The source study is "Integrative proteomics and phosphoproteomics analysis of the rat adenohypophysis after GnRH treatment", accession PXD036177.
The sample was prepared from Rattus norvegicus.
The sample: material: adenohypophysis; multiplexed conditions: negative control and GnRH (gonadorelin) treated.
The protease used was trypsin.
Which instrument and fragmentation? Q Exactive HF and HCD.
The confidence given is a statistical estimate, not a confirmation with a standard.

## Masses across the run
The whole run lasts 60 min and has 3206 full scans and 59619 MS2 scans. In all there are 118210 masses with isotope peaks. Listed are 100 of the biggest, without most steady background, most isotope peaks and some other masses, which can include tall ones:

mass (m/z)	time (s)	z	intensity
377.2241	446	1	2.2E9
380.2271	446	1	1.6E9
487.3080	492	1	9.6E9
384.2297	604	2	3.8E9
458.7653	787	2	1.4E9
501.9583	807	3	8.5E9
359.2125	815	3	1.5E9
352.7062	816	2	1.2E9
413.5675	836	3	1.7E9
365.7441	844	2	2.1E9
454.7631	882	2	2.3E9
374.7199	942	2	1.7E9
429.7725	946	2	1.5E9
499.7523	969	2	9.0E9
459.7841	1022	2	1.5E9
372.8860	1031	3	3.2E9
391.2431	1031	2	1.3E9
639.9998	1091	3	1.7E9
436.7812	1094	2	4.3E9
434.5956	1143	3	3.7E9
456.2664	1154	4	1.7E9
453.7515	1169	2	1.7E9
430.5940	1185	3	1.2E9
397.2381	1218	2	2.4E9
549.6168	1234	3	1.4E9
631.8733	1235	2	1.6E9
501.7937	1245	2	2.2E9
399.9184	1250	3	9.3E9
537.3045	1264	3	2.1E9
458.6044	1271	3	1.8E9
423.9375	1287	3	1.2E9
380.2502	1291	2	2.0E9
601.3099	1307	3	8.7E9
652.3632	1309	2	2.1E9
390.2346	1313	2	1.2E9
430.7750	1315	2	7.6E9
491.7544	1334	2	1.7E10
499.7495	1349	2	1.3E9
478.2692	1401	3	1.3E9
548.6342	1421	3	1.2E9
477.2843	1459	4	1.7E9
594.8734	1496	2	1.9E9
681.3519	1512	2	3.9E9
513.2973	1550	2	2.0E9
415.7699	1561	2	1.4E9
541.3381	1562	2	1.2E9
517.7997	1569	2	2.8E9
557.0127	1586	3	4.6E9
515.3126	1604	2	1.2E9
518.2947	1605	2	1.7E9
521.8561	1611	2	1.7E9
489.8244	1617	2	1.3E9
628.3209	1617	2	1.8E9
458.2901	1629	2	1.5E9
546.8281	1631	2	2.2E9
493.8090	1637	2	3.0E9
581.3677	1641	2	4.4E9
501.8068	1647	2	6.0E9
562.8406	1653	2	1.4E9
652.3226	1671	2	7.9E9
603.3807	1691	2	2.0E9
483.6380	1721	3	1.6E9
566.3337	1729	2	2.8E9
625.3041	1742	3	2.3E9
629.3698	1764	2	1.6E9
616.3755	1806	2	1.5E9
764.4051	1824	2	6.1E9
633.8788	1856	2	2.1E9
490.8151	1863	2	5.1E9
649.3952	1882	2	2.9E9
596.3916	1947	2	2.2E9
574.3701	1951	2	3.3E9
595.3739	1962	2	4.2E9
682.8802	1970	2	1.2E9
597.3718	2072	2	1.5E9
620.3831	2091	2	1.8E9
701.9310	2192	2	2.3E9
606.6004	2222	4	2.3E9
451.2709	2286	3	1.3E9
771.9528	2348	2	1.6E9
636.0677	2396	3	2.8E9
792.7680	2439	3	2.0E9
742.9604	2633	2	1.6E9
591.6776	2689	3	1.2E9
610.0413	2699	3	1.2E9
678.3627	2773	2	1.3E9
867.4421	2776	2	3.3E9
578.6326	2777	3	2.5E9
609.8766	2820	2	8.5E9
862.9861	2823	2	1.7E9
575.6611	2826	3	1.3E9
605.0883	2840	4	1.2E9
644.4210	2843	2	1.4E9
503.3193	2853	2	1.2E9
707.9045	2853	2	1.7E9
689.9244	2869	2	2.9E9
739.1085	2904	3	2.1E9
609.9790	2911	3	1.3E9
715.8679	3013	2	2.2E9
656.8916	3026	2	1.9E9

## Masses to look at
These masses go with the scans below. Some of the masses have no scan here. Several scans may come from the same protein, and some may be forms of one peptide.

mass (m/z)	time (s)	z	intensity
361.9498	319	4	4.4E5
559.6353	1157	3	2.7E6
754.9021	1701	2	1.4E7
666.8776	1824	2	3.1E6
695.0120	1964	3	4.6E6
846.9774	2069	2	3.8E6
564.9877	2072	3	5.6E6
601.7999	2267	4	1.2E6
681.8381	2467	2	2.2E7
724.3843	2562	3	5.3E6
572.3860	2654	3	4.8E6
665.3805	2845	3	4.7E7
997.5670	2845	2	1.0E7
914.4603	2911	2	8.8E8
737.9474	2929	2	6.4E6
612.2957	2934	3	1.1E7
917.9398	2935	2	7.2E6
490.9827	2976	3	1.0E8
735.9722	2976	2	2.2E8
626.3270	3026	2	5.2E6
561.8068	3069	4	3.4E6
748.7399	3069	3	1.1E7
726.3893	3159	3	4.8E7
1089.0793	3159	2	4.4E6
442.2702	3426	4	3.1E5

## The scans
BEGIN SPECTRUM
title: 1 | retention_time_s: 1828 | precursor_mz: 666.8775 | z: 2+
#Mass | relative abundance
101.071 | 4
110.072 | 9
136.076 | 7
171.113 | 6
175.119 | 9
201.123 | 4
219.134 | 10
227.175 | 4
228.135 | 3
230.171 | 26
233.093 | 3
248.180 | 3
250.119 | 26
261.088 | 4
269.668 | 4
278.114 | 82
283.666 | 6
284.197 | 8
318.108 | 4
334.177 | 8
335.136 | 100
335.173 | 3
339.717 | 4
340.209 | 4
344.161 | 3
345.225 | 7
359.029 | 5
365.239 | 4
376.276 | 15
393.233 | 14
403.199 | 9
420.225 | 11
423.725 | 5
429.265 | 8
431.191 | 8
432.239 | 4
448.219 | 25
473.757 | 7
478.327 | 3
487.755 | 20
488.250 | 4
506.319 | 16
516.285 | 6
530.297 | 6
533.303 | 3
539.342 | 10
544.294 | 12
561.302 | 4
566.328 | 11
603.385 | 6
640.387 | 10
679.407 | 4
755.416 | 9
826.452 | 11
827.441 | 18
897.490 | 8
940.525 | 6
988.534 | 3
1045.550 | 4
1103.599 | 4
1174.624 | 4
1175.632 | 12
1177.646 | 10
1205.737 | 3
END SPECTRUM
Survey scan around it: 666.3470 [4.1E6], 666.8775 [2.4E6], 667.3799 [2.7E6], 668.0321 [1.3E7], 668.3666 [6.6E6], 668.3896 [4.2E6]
Interpreted peaks:
whole tag 230.17
y8 827.44
b2 506.32
b1 393.23
y1 175.12
y3 345.23
imm. Y 136.08
y9 940.53
b8 1045.55
a1 365.24
imm. Q 101.07
b7 988.53
a2 478.33
Proposed peptide: (tmt)-YLPGQAEGIR (prob. 0.65)

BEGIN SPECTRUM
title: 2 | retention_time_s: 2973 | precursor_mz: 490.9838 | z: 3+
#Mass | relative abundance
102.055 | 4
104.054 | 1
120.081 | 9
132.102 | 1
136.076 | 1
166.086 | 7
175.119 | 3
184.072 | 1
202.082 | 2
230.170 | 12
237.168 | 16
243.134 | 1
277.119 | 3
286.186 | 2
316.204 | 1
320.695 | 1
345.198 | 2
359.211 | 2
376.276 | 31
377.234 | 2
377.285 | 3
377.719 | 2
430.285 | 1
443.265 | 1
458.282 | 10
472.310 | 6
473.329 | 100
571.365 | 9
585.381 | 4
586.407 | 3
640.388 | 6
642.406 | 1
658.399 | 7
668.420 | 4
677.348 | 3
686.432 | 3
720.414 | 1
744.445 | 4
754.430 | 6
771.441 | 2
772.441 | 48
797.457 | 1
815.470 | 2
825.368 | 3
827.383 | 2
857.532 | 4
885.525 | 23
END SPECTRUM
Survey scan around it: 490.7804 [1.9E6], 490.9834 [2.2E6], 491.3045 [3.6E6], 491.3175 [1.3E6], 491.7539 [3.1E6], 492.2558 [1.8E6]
Interpreted peaks:
y2 473.33
b5 772.44
y1 376.28
b6 885.53
y2(2+) 237.17
whole tag 230.17
b2 458.28
b3 571.37
b4 658.40
b5-H2O 754.43
b4-H2O 640.39
a6 857.53
a5 744.45
b1 345.20
SN internal 202.08
SN-H2O internal 184.07
a2 430.29
Proposed peptide: (tmt)-DILSNLIPK(tmt) (prob. 0.99)

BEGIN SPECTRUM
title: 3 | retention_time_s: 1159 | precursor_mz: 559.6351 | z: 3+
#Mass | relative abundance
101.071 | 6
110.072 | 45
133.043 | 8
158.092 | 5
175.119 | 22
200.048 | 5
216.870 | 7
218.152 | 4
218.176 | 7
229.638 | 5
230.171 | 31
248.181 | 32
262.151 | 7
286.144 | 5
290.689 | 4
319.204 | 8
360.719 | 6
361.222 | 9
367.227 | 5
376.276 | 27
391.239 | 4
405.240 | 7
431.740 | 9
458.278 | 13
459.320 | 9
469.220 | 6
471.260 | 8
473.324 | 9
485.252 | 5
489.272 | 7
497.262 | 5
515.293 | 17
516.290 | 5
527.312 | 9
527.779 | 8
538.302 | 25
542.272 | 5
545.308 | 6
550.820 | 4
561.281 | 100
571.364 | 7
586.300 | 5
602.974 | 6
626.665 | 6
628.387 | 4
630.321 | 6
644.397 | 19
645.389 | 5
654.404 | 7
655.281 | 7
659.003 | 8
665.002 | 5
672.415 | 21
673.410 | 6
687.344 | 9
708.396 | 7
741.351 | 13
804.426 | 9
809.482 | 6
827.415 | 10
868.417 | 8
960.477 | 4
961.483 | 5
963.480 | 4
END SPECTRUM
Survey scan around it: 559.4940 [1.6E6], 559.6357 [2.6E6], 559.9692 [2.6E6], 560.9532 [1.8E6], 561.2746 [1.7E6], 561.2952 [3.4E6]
Interpreted peaks:
imm. H 110.07
whole tag 230.17
y1 376.28
precursor-CH4SO(3+) 538.30
b4 672.42
y4-CH4SO 644.40
b2 458.28
y5-CH4SO 804.43
imm. C(cam) 133.04
y5 868.42
b5(2+) 405.24
b3 571.36
b4-H2O 654.40
y4 708.40
b5 809.48
imm. Q 101.07
b6(2+) 485.25
Proposed peptide: (tmt)-VEITHC(cam)GQM(ox)K(tmt) (prob. 0.99)

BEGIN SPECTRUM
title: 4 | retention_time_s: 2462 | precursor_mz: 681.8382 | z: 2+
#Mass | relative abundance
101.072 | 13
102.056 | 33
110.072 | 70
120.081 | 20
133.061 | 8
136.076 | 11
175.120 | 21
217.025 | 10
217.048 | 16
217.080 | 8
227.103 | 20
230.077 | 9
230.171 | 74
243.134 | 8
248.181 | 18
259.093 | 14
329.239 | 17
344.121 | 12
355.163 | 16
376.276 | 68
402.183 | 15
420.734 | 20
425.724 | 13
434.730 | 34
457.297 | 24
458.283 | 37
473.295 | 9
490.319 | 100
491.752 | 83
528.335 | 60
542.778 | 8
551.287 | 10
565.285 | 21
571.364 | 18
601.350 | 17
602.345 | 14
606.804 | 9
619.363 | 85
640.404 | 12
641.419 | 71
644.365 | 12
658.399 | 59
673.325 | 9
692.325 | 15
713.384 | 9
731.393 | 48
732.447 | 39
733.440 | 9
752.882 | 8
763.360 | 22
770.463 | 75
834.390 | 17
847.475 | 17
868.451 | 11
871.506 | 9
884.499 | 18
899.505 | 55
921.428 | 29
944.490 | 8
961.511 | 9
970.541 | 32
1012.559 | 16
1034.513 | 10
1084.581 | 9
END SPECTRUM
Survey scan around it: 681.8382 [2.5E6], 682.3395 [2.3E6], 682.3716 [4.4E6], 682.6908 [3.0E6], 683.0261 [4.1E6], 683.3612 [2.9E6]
Interpreted peaks:
b6(2+) 491.75
whole tag 230.17
imm. H 110.07
b4 731.39
b2 458.28
b5(2+) 434.73
b7(2+) 565.29
imm. F 120.08
b5-H2O(2+) 425.72
b3 644.37
b5 868.45
b4-H2O 713.38
precursor-NH3(2+) 673.33
b8-H2O(2+) 606.80
y1 133.06
y2-NH3 217.08
Proposed peptide: (tmt)-LDWSHNFTN (prob. 0.99)

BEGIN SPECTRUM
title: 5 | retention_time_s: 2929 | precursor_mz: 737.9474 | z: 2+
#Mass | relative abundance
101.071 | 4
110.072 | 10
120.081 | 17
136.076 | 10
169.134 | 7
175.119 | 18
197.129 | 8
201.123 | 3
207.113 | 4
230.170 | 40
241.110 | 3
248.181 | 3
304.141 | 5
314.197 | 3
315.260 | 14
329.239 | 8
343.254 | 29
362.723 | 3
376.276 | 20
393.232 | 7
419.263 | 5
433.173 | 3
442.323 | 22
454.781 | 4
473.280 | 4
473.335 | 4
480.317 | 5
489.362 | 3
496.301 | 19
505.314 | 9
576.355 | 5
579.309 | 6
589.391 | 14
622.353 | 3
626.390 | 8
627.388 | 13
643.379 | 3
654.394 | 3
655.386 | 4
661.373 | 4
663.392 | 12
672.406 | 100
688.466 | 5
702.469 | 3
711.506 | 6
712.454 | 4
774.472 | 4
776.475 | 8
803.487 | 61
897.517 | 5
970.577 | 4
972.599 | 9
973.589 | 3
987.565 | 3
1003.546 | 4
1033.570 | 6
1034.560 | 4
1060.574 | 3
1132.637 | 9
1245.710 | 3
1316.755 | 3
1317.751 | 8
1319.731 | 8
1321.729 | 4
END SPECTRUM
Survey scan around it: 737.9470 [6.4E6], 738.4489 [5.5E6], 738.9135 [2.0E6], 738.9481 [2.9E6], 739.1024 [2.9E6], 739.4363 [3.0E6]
Interpreted peaks:
y6 672.41
b5 803.49
whole tag 230.17
b1 343.25
b2 442.32
y1 175.12
imm. F 120.08
b3 589.39
a1 315.26
y10 1132.64
y9 1033.57
b4 688.47
y6-H2O 654.39
SL internal 201.12
b7 987.57
Proposed peptide: (tmt)-IVFVDPSLTVR (prob. 0.99)

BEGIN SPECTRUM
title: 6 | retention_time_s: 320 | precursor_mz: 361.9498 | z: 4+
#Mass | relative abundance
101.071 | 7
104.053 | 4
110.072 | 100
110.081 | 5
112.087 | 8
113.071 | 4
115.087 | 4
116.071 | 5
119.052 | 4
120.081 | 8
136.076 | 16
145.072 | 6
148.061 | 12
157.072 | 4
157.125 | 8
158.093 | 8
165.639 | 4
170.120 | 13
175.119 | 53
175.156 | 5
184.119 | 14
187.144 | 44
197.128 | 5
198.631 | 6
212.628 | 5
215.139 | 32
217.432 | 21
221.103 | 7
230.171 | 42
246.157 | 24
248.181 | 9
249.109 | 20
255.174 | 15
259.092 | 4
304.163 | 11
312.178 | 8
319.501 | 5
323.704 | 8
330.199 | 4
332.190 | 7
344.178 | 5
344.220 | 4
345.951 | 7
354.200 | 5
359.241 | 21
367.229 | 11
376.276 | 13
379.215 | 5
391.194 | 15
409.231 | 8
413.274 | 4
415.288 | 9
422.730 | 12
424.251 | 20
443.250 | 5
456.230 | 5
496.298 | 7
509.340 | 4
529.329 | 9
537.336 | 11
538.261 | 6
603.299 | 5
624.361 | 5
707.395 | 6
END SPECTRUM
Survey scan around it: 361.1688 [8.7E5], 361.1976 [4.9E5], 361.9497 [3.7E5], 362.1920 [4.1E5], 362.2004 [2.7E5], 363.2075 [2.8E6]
Interpreted peaks:
imm. H 110.07
y1 175.12
whole tag 230.17
y2 246.16
y3 359.24
b2 424.25
b1(2+) 184.12
b3 537.34
b1 367.23
imm. R-NH3 112.09
y1-NH3 158.09
y4 496.30
imm. Q 101.07
precursor-CH4SO(4+) 345.95
y6-CH4SO 707.40
b2(2+) 212.63
y5 624.36
a3 509.34
imm. M 104.05
Proposed peptide: (tmt)-HGIHM(ox)QHIAR (prob. 0.99)

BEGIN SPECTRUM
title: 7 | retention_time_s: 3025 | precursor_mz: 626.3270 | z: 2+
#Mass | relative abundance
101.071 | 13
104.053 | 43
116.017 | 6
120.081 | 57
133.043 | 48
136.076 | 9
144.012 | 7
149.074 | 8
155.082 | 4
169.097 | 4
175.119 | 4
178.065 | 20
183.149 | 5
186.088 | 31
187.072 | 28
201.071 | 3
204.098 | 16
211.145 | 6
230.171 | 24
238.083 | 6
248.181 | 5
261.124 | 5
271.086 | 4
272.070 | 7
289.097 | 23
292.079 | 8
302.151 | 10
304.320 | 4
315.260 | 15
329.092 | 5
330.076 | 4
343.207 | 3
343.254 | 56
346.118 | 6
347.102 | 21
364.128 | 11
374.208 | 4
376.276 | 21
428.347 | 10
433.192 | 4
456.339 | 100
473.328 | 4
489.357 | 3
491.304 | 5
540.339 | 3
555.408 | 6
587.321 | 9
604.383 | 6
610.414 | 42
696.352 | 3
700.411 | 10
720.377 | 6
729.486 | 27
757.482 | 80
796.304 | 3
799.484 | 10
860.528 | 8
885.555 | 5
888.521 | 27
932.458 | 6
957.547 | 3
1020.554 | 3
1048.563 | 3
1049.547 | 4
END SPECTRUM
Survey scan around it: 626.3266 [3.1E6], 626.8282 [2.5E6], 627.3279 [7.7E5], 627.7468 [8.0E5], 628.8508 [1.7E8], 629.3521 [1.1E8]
Interpreted peaks:
b2 456.34
b5 757.48
imm. F 120.08
b1 343.25
imm. C(cam) 133.04
imm. M 104.05
b4 610.41
y2-H2O 186.09
y2-NH3 187.07
a5 729.49
b6 888.52
whole tag 230.17
C(cam)Q internal 289.10
y3-NH3 347.10
y2 204.10
a1 315.26
imm. Q 101.07
y3 364.13
a2 428.35
PGF internal 302.15
MC(cam) internal 292.08
a6 860.53
y3-H2O 346.12
IP internal 211.15
IP-CO internal 183.15
PG internal 155.08
PGFM internal 433.19
a7 1020.55
y7 796.30
b7 1048.56
Proposed peptide: (tmt)-IIPGFMC(cam)QG (prob. 0.99)

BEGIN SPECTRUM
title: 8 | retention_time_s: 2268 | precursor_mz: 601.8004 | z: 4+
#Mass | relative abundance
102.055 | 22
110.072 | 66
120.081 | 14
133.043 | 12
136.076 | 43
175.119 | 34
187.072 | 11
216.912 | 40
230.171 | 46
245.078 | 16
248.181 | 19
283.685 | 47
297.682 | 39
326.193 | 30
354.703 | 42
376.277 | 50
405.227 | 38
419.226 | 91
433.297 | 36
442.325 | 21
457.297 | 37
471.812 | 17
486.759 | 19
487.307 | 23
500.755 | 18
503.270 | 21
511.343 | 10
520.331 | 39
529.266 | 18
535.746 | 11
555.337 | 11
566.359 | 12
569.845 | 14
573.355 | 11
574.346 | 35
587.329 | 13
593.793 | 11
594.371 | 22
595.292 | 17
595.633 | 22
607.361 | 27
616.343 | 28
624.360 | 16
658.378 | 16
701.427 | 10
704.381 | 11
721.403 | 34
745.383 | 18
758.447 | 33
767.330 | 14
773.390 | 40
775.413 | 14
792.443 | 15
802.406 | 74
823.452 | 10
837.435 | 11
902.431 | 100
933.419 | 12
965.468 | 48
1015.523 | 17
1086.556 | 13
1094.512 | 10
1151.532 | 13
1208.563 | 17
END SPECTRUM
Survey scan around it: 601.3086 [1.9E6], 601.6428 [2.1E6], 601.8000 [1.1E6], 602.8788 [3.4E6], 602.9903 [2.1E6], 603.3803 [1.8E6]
Interpreted peaks:
imm. H 110.07
whole tag 230.17
imm. Y 136.08
y6 773.39
y1 175.12
b5 758.45
imm. E 102.06
b2 442.33
y12(2+) 767.33
y7 933.42
imm. C(cam) 133.04
y8(2+) 535.75
b4 701.43
Proposed peptide: (tmt)-VIC(cam)VGLNYADHC(cam)QEQNVR (prob. 0.90)
Likely interfering peptide: (tmt)-IGGHGGEYGEEALQR [z=3] - b3 457.30, y5 616.34, y6 745.38, y7 802.41, y8 965.47, y9 1094.51, y10 1151.53, y11 1208.56

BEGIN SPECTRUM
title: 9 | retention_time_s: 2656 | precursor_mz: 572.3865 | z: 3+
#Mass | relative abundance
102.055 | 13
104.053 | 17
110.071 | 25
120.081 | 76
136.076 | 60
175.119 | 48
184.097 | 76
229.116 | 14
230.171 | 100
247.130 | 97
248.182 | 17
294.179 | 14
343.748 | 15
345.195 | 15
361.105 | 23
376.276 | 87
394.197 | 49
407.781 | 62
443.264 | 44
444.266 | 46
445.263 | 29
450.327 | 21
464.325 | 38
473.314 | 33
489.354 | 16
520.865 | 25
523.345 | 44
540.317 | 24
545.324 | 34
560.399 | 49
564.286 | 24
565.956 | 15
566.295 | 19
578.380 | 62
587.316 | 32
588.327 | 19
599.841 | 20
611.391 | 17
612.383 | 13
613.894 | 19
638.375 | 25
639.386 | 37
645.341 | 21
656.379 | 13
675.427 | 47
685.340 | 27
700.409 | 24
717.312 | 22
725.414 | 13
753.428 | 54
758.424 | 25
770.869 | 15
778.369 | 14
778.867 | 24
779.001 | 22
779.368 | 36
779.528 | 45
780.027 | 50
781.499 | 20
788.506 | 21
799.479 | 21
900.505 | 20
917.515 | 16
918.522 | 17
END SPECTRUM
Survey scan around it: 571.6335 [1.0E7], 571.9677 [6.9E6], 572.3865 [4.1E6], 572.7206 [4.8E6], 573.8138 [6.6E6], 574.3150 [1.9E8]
Interpreted peaks:
whole tag 230.17
y1 376.28
b6(2+) 578.38
b3(2+) 407.78
y3 560.40
y4 675.43
b4(2+) 464.33
b5(2+) 520.87
y5 788.51
b7(2+) 613.89
y2 489.35
b2(2+) 343.75
Proposed peptide: (tmt)-K(tmt)VQLIDALK(tmt) (prob. 0.99)

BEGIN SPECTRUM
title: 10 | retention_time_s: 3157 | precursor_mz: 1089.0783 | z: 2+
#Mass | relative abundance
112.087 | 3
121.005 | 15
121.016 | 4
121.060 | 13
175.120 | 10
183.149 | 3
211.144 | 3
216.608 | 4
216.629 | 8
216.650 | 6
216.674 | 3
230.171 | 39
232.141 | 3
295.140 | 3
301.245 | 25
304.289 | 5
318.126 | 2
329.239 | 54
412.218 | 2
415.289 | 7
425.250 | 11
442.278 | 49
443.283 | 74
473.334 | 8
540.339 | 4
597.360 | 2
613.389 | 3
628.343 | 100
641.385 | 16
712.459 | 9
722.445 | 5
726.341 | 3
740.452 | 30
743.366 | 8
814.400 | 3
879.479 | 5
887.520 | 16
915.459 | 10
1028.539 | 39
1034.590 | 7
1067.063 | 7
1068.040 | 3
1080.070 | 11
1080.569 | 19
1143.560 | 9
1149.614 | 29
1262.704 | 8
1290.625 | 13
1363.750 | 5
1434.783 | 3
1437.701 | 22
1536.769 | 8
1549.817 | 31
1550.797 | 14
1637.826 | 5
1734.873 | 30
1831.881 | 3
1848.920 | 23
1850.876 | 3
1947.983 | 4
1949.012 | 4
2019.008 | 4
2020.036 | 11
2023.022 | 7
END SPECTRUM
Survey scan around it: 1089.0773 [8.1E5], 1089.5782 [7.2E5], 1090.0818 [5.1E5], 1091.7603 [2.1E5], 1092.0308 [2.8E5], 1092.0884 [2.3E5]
Interpreted peaks:
y6 628.34
b2 443.28
b1 329.24
y4 442.28
whole tag 230.17
y10 1028.54
b12 1549.82
y16 1734.87
b5 740.45
b8 1149.61
a1 301.25
y17 1848.92
y13 1437.70
precursor-NH3(2+) 1080.57
b4 641.39
b6 887.52
y12 1290.63
y4-NH3 425.25
precursor-H2O(2+) 1080.07
y1 175.12
y9 915.46
a5 712.46
y11 1143.56
b9 1262.70
y14 1536.77
y7 743.37
b7 1034.59
a2 415.29
b10 1363.75
y15 1637.83
b5-H2O 722.45
b3 540.34
a4 613.39
PL internal 211.14
PL-CO internal 183.15
imm. R-NH3 112.09
y17-NH3 1831.88
y2 232.14
y7-NH3 726.34
b11 1434.78
y8 814.40
NPTV internal 412.22
Proposed peptide: (tmt)-VNPTVFFDITADGEPLGR (prob. 0.99)

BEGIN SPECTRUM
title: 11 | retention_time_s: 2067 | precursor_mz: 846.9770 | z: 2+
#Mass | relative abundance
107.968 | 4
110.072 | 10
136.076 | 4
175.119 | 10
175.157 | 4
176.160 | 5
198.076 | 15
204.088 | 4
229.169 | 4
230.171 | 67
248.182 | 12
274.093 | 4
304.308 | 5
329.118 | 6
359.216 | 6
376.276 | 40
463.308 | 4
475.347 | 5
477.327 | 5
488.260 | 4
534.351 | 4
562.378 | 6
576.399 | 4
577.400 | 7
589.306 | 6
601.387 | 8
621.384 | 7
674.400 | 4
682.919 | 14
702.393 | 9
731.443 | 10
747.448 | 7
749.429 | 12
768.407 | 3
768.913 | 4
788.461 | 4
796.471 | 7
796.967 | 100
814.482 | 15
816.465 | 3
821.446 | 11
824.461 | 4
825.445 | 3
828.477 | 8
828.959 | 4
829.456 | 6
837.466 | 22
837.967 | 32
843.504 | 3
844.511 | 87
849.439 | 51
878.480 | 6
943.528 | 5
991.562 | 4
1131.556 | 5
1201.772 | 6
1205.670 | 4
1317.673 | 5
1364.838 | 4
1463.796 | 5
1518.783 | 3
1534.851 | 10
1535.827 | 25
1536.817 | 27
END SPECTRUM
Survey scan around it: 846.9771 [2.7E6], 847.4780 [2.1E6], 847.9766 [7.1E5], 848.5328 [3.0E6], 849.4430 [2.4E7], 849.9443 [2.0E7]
Interpreted peaks:
whole tag 230.17
y1 376.28
precursor-H2O(2+) 837.97
b4 702.39
y4 621.38
y6 878.48
b1 359.22
b3 589.31
b10 1317.67
b6 943.53
y9 1205.67
y7 991.56
y2 463.31
y3 534.35
b2 488.26
Proposed peptide: (tmt)-EETLLQESASK(tmt) (prob. 0.99)

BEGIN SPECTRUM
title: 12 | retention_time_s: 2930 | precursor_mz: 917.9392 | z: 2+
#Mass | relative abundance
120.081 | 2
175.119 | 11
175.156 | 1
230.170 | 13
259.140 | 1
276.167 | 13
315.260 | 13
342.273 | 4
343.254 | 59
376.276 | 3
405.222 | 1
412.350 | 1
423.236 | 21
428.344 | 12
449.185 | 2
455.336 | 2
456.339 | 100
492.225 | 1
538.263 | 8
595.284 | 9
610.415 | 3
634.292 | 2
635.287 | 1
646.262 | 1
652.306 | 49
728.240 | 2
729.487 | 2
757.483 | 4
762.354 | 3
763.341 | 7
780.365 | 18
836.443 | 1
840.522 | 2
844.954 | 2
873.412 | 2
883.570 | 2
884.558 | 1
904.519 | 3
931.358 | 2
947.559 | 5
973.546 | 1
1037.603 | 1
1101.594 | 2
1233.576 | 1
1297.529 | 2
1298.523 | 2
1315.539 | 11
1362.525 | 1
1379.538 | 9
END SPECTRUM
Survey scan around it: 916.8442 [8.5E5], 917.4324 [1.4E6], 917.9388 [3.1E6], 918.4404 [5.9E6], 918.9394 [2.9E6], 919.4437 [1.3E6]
Relative to scan 7, the neutral mass is about 583.22 Da heavier. Recurring here: that scan's b1, b2, b4 and b5. Moved by the same mass: scan 7's y7 to 1379.54 (y12 here).
Interpreted peaks:
b2 456.34
b1 343.25
y6 652.31
y3 423.24
y7 780.37
y2 276.17
a1 315.26
whole tag 230.17
a2 428.34
y1 175.12
y12-CH4SO 1315.54
y12 1379.54
y5 595.28
y4 538.26
y7-NH3 763.34
b5 757.48
b6 904.52
y7-H2O 762.35
b4 610.42
imm. F 120.08
PGFM(ox) internal 449.19
y8 931.36
a5 729.49
y6-H2O 634.29
PGFM(ox)C(triox)Q internal 728.24
b6-CH4SO 840.52
y2-NH3 259.14
y3-H2O 405.22
Proposed peptide: (tmt)-IIPGFM(ox)C(triox)QGGDFTR (prob. 0.90)

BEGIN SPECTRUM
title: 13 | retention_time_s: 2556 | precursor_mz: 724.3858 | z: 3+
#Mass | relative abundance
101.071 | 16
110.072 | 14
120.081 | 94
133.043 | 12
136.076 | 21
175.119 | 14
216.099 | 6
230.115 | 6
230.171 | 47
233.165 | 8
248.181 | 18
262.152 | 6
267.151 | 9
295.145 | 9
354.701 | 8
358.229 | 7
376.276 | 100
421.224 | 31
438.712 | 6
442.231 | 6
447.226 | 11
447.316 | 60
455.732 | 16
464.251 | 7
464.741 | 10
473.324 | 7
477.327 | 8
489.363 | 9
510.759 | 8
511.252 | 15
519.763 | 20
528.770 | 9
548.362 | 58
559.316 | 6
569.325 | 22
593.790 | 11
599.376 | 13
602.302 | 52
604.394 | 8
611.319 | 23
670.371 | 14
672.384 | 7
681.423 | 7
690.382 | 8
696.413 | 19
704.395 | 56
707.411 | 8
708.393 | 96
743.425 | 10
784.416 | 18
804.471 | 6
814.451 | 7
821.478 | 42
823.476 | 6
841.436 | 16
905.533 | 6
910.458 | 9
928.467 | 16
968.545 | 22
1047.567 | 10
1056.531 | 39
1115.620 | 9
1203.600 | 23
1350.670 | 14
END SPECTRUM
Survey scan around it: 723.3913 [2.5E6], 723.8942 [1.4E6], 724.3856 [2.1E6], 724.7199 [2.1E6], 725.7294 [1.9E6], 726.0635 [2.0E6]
Interpreted peaks:
y1 376.28
y4 708.39
imm. F 120.08
y2 447.32
y3 548.36
whole tag 230.17
y5 821.48
b9 1056.53
b10 1203.60
y6 968.55
b4 569.33
b6 784.42
b8 928.47
imm. Q 101.07
b7 841.44
b5 670.37
b11 1350.67
imm. C(cam) 133.04
b8-H2O 910.46
FF internal 295.15
y7 1115.62
FF-CO internal 267.15
y4(2+) 354.70
y4-H2O 690.38
b2 358.23
NT internal 216.10
Proposed peptide: (tmt)-AGPNTNGSQFFIC(cam)TAK(tmt) (prob. 0.99)

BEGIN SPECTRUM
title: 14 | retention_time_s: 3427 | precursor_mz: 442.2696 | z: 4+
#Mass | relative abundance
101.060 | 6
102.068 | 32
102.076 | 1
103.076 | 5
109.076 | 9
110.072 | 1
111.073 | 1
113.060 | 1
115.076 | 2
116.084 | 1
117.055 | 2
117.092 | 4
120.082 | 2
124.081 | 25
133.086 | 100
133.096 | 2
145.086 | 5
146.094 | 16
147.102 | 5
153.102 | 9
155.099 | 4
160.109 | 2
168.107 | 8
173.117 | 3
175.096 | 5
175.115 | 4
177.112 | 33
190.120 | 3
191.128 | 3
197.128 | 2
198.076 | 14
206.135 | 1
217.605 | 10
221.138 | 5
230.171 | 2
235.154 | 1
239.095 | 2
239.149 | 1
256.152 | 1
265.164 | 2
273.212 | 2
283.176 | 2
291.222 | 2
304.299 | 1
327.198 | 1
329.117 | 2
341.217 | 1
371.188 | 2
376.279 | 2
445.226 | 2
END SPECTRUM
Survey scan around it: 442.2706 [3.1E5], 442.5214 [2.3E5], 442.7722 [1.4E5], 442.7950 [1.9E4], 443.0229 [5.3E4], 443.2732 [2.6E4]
Interpreted peaks: no ion series assigned
Proposed peptide: none found

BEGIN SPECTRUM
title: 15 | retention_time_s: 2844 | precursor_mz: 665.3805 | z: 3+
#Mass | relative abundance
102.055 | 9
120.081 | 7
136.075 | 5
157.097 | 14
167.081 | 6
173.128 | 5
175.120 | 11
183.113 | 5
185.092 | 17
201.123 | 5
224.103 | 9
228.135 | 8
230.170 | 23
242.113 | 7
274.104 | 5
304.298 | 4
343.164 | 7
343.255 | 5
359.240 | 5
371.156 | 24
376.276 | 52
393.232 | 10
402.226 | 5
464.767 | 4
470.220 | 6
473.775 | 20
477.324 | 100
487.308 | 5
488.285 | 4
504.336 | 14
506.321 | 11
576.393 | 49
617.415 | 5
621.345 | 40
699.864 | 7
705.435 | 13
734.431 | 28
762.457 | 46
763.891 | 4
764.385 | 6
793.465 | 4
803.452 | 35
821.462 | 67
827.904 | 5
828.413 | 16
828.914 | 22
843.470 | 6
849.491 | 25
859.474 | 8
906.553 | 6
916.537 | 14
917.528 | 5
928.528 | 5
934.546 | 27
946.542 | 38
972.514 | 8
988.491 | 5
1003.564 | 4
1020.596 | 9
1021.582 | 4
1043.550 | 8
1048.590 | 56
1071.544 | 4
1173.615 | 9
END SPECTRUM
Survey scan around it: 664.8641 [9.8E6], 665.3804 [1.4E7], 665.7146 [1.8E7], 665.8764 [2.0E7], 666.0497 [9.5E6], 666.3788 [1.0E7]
Interpreted peaks:
y2 477.32
b5 821.46
b7 1048.59
y1 376.28
y3 576.39
y5 762.46
b3 621.35
y7 946.54
b5-H2O 803.45
b4 734.43
b6 934.55
y6 849.49
PSGE internal 371.16
whole tag 230.17
y7(2+) 473.78
PS internal 185.09
b6-H2O 916.54
PS-CO internal 157.10
y4 705.44
b2 506.32
b1 393.23
a7 1020.60
PSG-H2O internal 224.10
imm. E 102.06
y8-NH3 1043.55
LN internal 228.14
PSG internal 242.11
a6 906.55
PS-H2O internal 167.08
SGE internal 274.10
LS internal 201.12
LS-CO internal 173.13
y7-H2O 928.53
LS-H2O internal 183.11
imm. Y 136.08
a5 793.47
y7-H2O(2+) 464.77
Proposed peptide: (tmt)-YLDLSLNPSGEVTK(tmt) (prob. 0.99)

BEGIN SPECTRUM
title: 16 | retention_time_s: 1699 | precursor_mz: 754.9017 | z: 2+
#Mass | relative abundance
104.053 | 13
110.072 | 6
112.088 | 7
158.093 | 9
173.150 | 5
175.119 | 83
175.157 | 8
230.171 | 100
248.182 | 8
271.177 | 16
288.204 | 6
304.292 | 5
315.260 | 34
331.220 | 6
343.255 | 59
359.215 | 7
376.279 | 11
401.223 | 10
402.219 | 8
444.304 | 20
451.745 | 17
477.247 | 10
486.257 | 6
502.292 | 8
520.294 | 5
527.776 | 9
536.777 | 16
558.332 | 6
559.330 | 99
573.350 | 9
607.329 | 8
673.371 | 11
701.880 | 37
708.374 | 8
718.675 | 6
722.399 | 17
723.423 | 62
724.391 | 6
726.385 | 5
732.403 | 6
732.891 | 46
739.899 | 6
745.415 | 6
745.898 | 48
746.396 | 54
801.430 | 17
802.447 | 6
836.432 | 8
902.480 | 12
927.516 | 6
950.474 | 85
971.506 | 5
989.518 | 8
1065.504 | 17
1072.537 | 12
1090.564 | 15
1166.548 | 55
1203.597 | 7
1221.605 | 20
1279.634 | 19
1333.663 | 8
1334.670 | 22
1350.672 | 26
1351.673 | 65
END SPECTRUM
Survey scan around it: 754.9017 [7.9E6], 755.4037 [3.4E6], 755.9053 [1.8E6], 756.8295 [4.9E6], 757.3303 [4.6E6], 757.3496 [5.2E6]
Interpreted peaks:
whole tag 230.17
b3 559.33
y8 950.47
y1 175.12
b1 343.26
y10 1166.55
precursor-NH3(2+) 746.40
precursor-H2O(2+) 745.90
a1 315.26
b10 1334.67
b2 444.30
b9 1221.61
b5 801.43
y9 1065.50
y2-NH3 271.18
b8 1090.56
imm. M 104.05
b8-H2O 1072.54
b6 902.48
b4 673.37
y1-NH3 158.09
b7 989.52
y6 708.37
y5 607.33
y3-NH3 402.22
y7 836.43
b9-H2O 1203.60
imm. R-NH3 112.09
y2 288.20
y4 520.29
b7-H2O 971.51
Proposed peptide: (tmt)-LTDNQTSTMIR (prob. 0.99)

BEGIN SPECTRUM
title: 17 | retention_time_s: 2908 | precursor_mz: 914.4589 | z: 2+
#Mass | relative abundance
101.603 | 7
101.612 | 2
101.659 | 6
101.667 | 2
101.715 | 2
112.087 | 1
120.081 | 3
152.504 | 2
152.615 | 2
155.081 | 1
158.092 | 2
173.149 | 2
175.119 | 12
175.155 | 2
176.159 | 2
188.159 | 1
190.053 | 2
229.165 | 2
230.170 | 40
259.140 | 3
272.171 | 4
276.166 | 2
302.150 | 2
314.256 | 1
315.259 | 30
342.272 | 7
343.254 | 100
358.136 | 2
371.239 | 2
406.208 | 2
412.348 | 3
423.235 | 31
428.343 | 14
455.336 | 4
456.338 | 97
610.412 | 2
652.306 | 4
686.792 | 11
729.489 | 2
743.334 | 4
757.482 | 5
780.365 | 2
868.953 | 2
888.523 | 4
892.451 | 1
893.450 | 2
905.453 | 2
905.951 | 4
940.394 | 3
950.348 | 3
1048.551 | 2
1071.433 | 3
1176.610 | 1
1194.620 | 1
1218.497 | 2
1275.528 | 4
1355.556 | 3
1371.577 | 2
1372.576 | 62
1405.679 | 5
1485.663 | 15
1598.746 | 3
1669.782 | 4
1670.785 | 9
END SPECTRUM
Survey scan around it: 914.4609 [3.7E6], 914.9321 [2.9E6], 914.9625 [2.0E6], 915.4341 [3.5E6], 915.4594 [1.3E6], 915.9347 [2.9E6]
Against scan 7, this peptide measures about 576.26 Da heavier. The peaks in common include that scan's b1, b2, b4, b5, b6 and b7. Shifted by that mass: that scan's y2 to 780.37 (y7 here), y3 to 940.39 (y8 here), y7 to 1372.58 (y12 here).
Interpreted peaks:
b1 343.25
b2 456.34
y12 1372.58
whole tag 230.17
y3 423.24
a1 315.26
y13 1485.66
a2 428.34
y1 175.12
y12(2+) 686.79
b11 1405.68
b5 757.48
precursor-NH3(2+) 905.95
y11 1275.53
b6 888.52
y13(2+) 743.33
y6 652.31
imm. F 120.08
y9 1071.43
y2-NH3 259.14
y8 940.39
y12-NH3 1355.56
y7 780.37
b4 610.41
PGF internal 302.15
precursor-H2O(2+) 905.45
y2 276.17
b7 1048.55
y3-NH3 406.21
y1-NH3 158.09
y10 1218.50
a5 729.49
QGGD internal 358.14
imm. R-NH3 112.09
PG internal 155.08
b8 1176.61
Proposed peptide: (tmt)-IIPGFMC(cam)QGGDFTR (prob. 0.99)

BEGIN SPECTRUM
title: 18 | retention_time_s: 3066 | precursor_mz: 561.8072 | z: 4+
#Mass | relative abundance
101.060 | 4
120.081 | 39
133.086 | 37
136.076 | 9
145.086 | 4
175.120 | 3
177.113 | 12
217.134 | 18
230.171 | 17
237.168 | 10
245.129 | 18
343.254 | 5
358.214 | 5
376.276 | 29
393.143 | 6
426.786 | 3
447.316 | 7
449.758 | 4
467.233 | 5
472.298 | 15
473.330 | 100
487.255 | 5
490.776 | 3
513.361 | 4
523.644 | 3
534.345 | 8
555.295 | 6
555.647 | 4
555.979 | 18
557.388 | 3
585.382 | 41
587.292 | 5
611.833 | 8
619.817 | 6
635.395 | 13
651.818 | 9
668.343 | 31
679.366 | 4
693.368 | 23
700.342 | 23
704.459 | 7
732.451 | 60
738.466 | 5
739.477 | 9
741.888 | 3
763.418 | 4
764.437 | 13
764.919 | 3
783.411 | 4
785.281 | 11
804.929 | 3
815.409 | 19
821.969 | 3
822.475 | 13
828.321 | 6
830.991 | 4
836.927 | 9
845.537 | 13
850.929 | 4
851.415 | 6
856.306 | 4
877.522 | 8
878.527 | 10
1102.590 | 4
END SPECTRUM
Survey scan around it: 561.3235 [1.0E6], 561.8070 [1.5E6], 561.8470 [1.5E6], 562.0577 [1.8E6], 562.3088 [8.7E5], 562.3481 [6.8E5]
Interpreted peaks:
y2 473.33
b4 732.45
b3 585.38
imm. F 120.08
y10-CH4SO(2+) 668.34
y1 376.28
y10(2+) 700.34
whole tag 230.17
b2 472.30
b5 845.54
PEE(na)YPM(ox) internal 785.28
y2(2+) 237.17
imm. Y 136.08
y9(2+) 651.82
a4 704.46
y8-CH4SO(2+) 555.30
y9-CH4SO(2+) 619.82
y8(2+) 587.29
b1 343.25
FLP internal 358.21
FLPE internal 487.26
a3 557.39
Proposed peptide: (tmt)-LELFLPEEYPM(ox)AAPK(tmt) + a sodium ion in place of a proton (+21.982 Da) (site open) (prob. 0.90)

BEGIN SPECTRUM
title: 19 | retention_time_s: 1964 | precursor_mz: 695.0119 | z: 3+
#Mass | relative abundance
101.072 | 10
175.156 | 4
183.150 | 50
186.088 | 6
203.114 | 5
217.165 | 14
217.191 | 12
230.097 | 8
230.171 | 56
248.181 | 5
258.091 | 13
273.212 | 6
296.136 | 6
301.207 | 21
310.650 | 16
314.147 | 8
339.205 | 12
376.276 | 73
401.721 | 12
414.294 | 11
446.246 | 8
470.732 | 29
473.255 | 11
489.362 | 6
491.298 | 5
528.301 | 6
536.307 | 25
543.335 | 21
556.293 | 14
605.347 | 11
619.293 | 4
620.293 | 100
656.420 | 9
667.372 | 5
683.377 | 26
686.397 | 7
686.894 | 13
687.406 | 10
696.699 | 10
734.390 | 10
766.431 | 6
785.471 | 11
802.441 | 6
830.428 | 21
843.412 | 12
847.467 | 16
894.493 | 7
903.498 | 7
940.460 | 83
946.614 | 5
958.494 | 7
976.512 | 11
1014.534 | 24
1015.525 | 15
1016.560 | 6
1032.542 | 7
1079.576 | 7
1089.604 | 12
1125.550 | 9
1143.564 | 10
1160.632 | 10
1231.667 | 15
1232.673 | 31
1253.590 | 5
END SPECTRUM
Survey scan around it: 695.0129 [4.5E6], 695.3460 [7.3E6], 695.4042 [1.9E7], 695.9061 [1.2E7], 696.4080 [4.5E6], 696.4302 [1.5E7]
Interpreted peaks:
b4 620.29
y5 940.46
y1 376.28
whole tag 230.17
y5(2+) 470.73
y3 683.38
y2 536.31
b6 830.43
b8 1015.53
b4-CH4SO 556.29
PC(cam) internal 258.09
y4 843.41
PIQ internal 339.21
b3 473.26
imm. Q 101.07
b9 1143.56
y7 1125.55
QGQ internal 314.15
PC(cam)-CO internal 230.10
b9-CH4SO 1079.58
b7-CH4SO 894.49
b7 958.49
QG internal 186.09
b6-CH4SO 766.43
y8 1253.59
Proposed peptide: (tmt)-DAGM(ox)PIQGQPC(cam)FC(cam)K(tmt) (prob. 0.98)
Likely interfering peptide: (tmt)-ALELENDK(tmt) [z=2] - b2 414.29, b3 543.34, y3 605.35, b4 656.42, y4 734.39, y6 976.51, b7 1014.53, y7 1089.60

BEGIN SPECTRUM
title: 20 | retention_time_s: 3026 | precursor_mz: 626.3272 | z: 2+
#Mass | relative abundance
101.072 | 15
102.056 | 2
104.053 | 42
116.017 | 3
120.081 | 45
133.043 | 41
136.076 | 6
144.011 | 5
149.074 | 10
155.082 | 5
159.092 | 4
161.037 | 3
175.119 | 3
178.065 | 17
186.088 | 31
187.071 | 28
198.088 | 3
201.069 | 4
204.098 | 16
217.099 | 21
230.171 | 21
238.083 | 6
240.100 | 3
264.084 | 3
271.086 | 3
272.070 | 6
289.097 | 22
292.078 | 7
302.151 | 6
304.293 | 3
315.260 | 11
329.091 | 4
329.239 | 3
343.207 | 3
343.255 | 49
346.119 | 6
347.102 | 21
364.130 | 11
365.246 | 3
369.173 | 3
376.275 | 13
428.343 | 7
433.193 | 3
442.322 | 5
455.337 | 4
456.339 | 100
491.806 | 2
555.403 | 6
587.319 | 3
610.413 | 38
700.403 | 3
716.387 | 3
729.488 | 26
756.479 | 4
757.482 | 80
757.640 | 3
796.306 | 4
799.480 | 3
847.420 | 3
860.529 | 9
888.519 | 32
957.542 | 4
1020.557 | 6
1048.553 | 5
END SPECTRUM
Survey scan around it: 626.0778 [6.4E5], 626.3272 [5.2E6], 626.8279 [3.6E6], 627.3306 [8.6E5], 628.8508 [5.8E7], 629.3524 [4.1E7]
The same precursor as scan 7 and at about the same time. The peaks in common include that scan's b2, b4, b5, b6, b7, y2, y3 and y7.
Interpreted peaks:
b2 456.34
b5 757.48
b1 343.26
imm. F 120.08
imm. M 104.05
imm. C(cam) 133.04
b4 610.41
b6 888.52
y2-H2O 186.09
y2-NH3 187.07
a5 729.49
C(cam)Q internal 289.10
whole tag 230.17
y3-NH3 347.10
y2 204.10
imm. Q 101.07
a1 315.26
y3 364.13
a6 860.53
MC(cam) internal 292.08
a2 428.34
PGF internal 302.15
a7 1020.56
y3-H2O 346.12
b7 1048.55
PG internal 155.08
y7 796.31
PGFM internal 433.19
MC(cam)-CO internal 264.08
Proposed peptide: (tmt)-IIPGFMC(cam)QG (prob. 0.99)

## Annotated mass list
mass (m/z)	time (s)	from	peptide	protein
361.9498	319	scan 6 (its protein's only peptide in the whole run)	(tmt)-HGIHM(ox)QHIAR	Acp1 (rests on one peptide)
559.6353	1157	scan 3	(tmt)-VEITHC(cam)GQM(ox)K(tmt)	Ago2
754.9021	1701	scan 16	(tmt)-LTDNQTSTMIR	Ago2
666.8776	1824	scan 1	(tmt)-YLPGQAEGIR (uncertain)	Alcam, if the peptide is right
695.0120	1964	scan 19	(tmt)-DAGM(ox)PIQGQPC(cam)FC(cam)K(tmt)	Ago2
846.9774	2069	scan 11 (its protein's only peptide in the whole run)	(tmt)-EETLLQESASK(tmt)	Bicd1 (rests on one peptide)
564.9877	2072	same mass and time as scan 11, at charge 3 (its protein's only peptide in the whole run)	(tmt)-EETLLQESASK(tmt)	Bicd1 (rests on one peptide)
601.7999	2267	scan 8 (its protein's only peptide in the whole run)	(tmt)-VIC(cam)VGLNYADHC(cam)QEQNVR	Fahd2a (rests on one peptide)
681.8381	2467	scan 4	(tmt)-LDWSHNFTN	Cs
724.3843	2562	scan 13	(tmt)-AGPNTNGSQFFIC(cam)TAK(tmt)	Ppia
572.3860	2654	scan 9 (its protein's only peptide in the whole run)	(tmt)-K(tmt)VQLIDALK(tmt)	Bbs7 (rests on one peptide)
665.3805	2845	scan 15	(tmt)-YLDLSLNPSGEVTK(tmt)	Alcam
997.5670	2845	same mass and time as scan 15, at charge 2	(tmt)-YLDLSLNPSGEVTK(tmt)	Alcam
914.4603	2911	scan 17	(tmt)-IIPGFMC(cam)QGGDFTR	Ppia
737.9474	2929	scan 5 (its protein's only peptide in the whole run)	(tmt)-IVFVDPSLTVR	Agr2 (rests on one peptide)
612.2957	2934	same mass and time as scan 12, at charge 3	(tmt)-IIPGFM(ox)C(triox)QGGDFTR	Ppia
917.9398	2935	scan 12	(tmt)-IIPGFM(ox)C(triox)QGGDFTR	Ppia
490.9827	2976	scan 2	(tmt)-DILSNLIPK(tmt)	Cs
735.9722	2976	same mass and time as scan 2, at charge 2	(tmt)-DILSNLIPK(tmt)	Cs
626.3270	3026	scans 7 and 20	(tmt)-IIPGFMC(cam)QG	Ppia
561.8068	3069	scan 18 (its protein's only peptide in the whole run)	(tmt)-LELFLPEEYPM(ox)AAPK(tmt) plus a sodium ion in place of a proton (+21.982 Da), site not determined	Ube2n (rests on one peptide)
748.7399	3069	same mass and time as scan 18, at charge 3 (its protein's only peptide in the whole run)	(tmt)-LELFLPEEYPM(ox)AAPK(tmt), carrying a sodium ion in place of a proton (+21.982 Da) at an undetermined site	Ube2n (rests on one peptide)
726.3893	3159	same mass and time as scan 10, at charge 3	(tmt)-VNPTVFFDITADGEPLGR	Ppia
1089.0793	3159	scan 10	(tmt)-VNPTVFFDITADGEPLGR	Ppia
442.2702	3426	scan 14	no label	-

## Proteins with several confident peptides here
- Scans 2 and 4: 2 peptides of Citrate synthase, mitochondrial (Cs, Q8VHF5). These scans cover residues 35-43 and 234-242 of its 466 residues.
- Scans 3, 16 and 19: 3 peptides of Protein argonaute-2 (Ago2, Q9QZ81). These scans cover residues 268-277, 357-367 and 481-494 of its 860 residues.
- Scans 7, 10, 12, 13, 17 and 20: 4 peptides of Peptidyl-prolyl cis-trans isomerase A (Ppia, P10111). These scans cover residues 2-19, 56-69 and 103-118 of its 164 residues.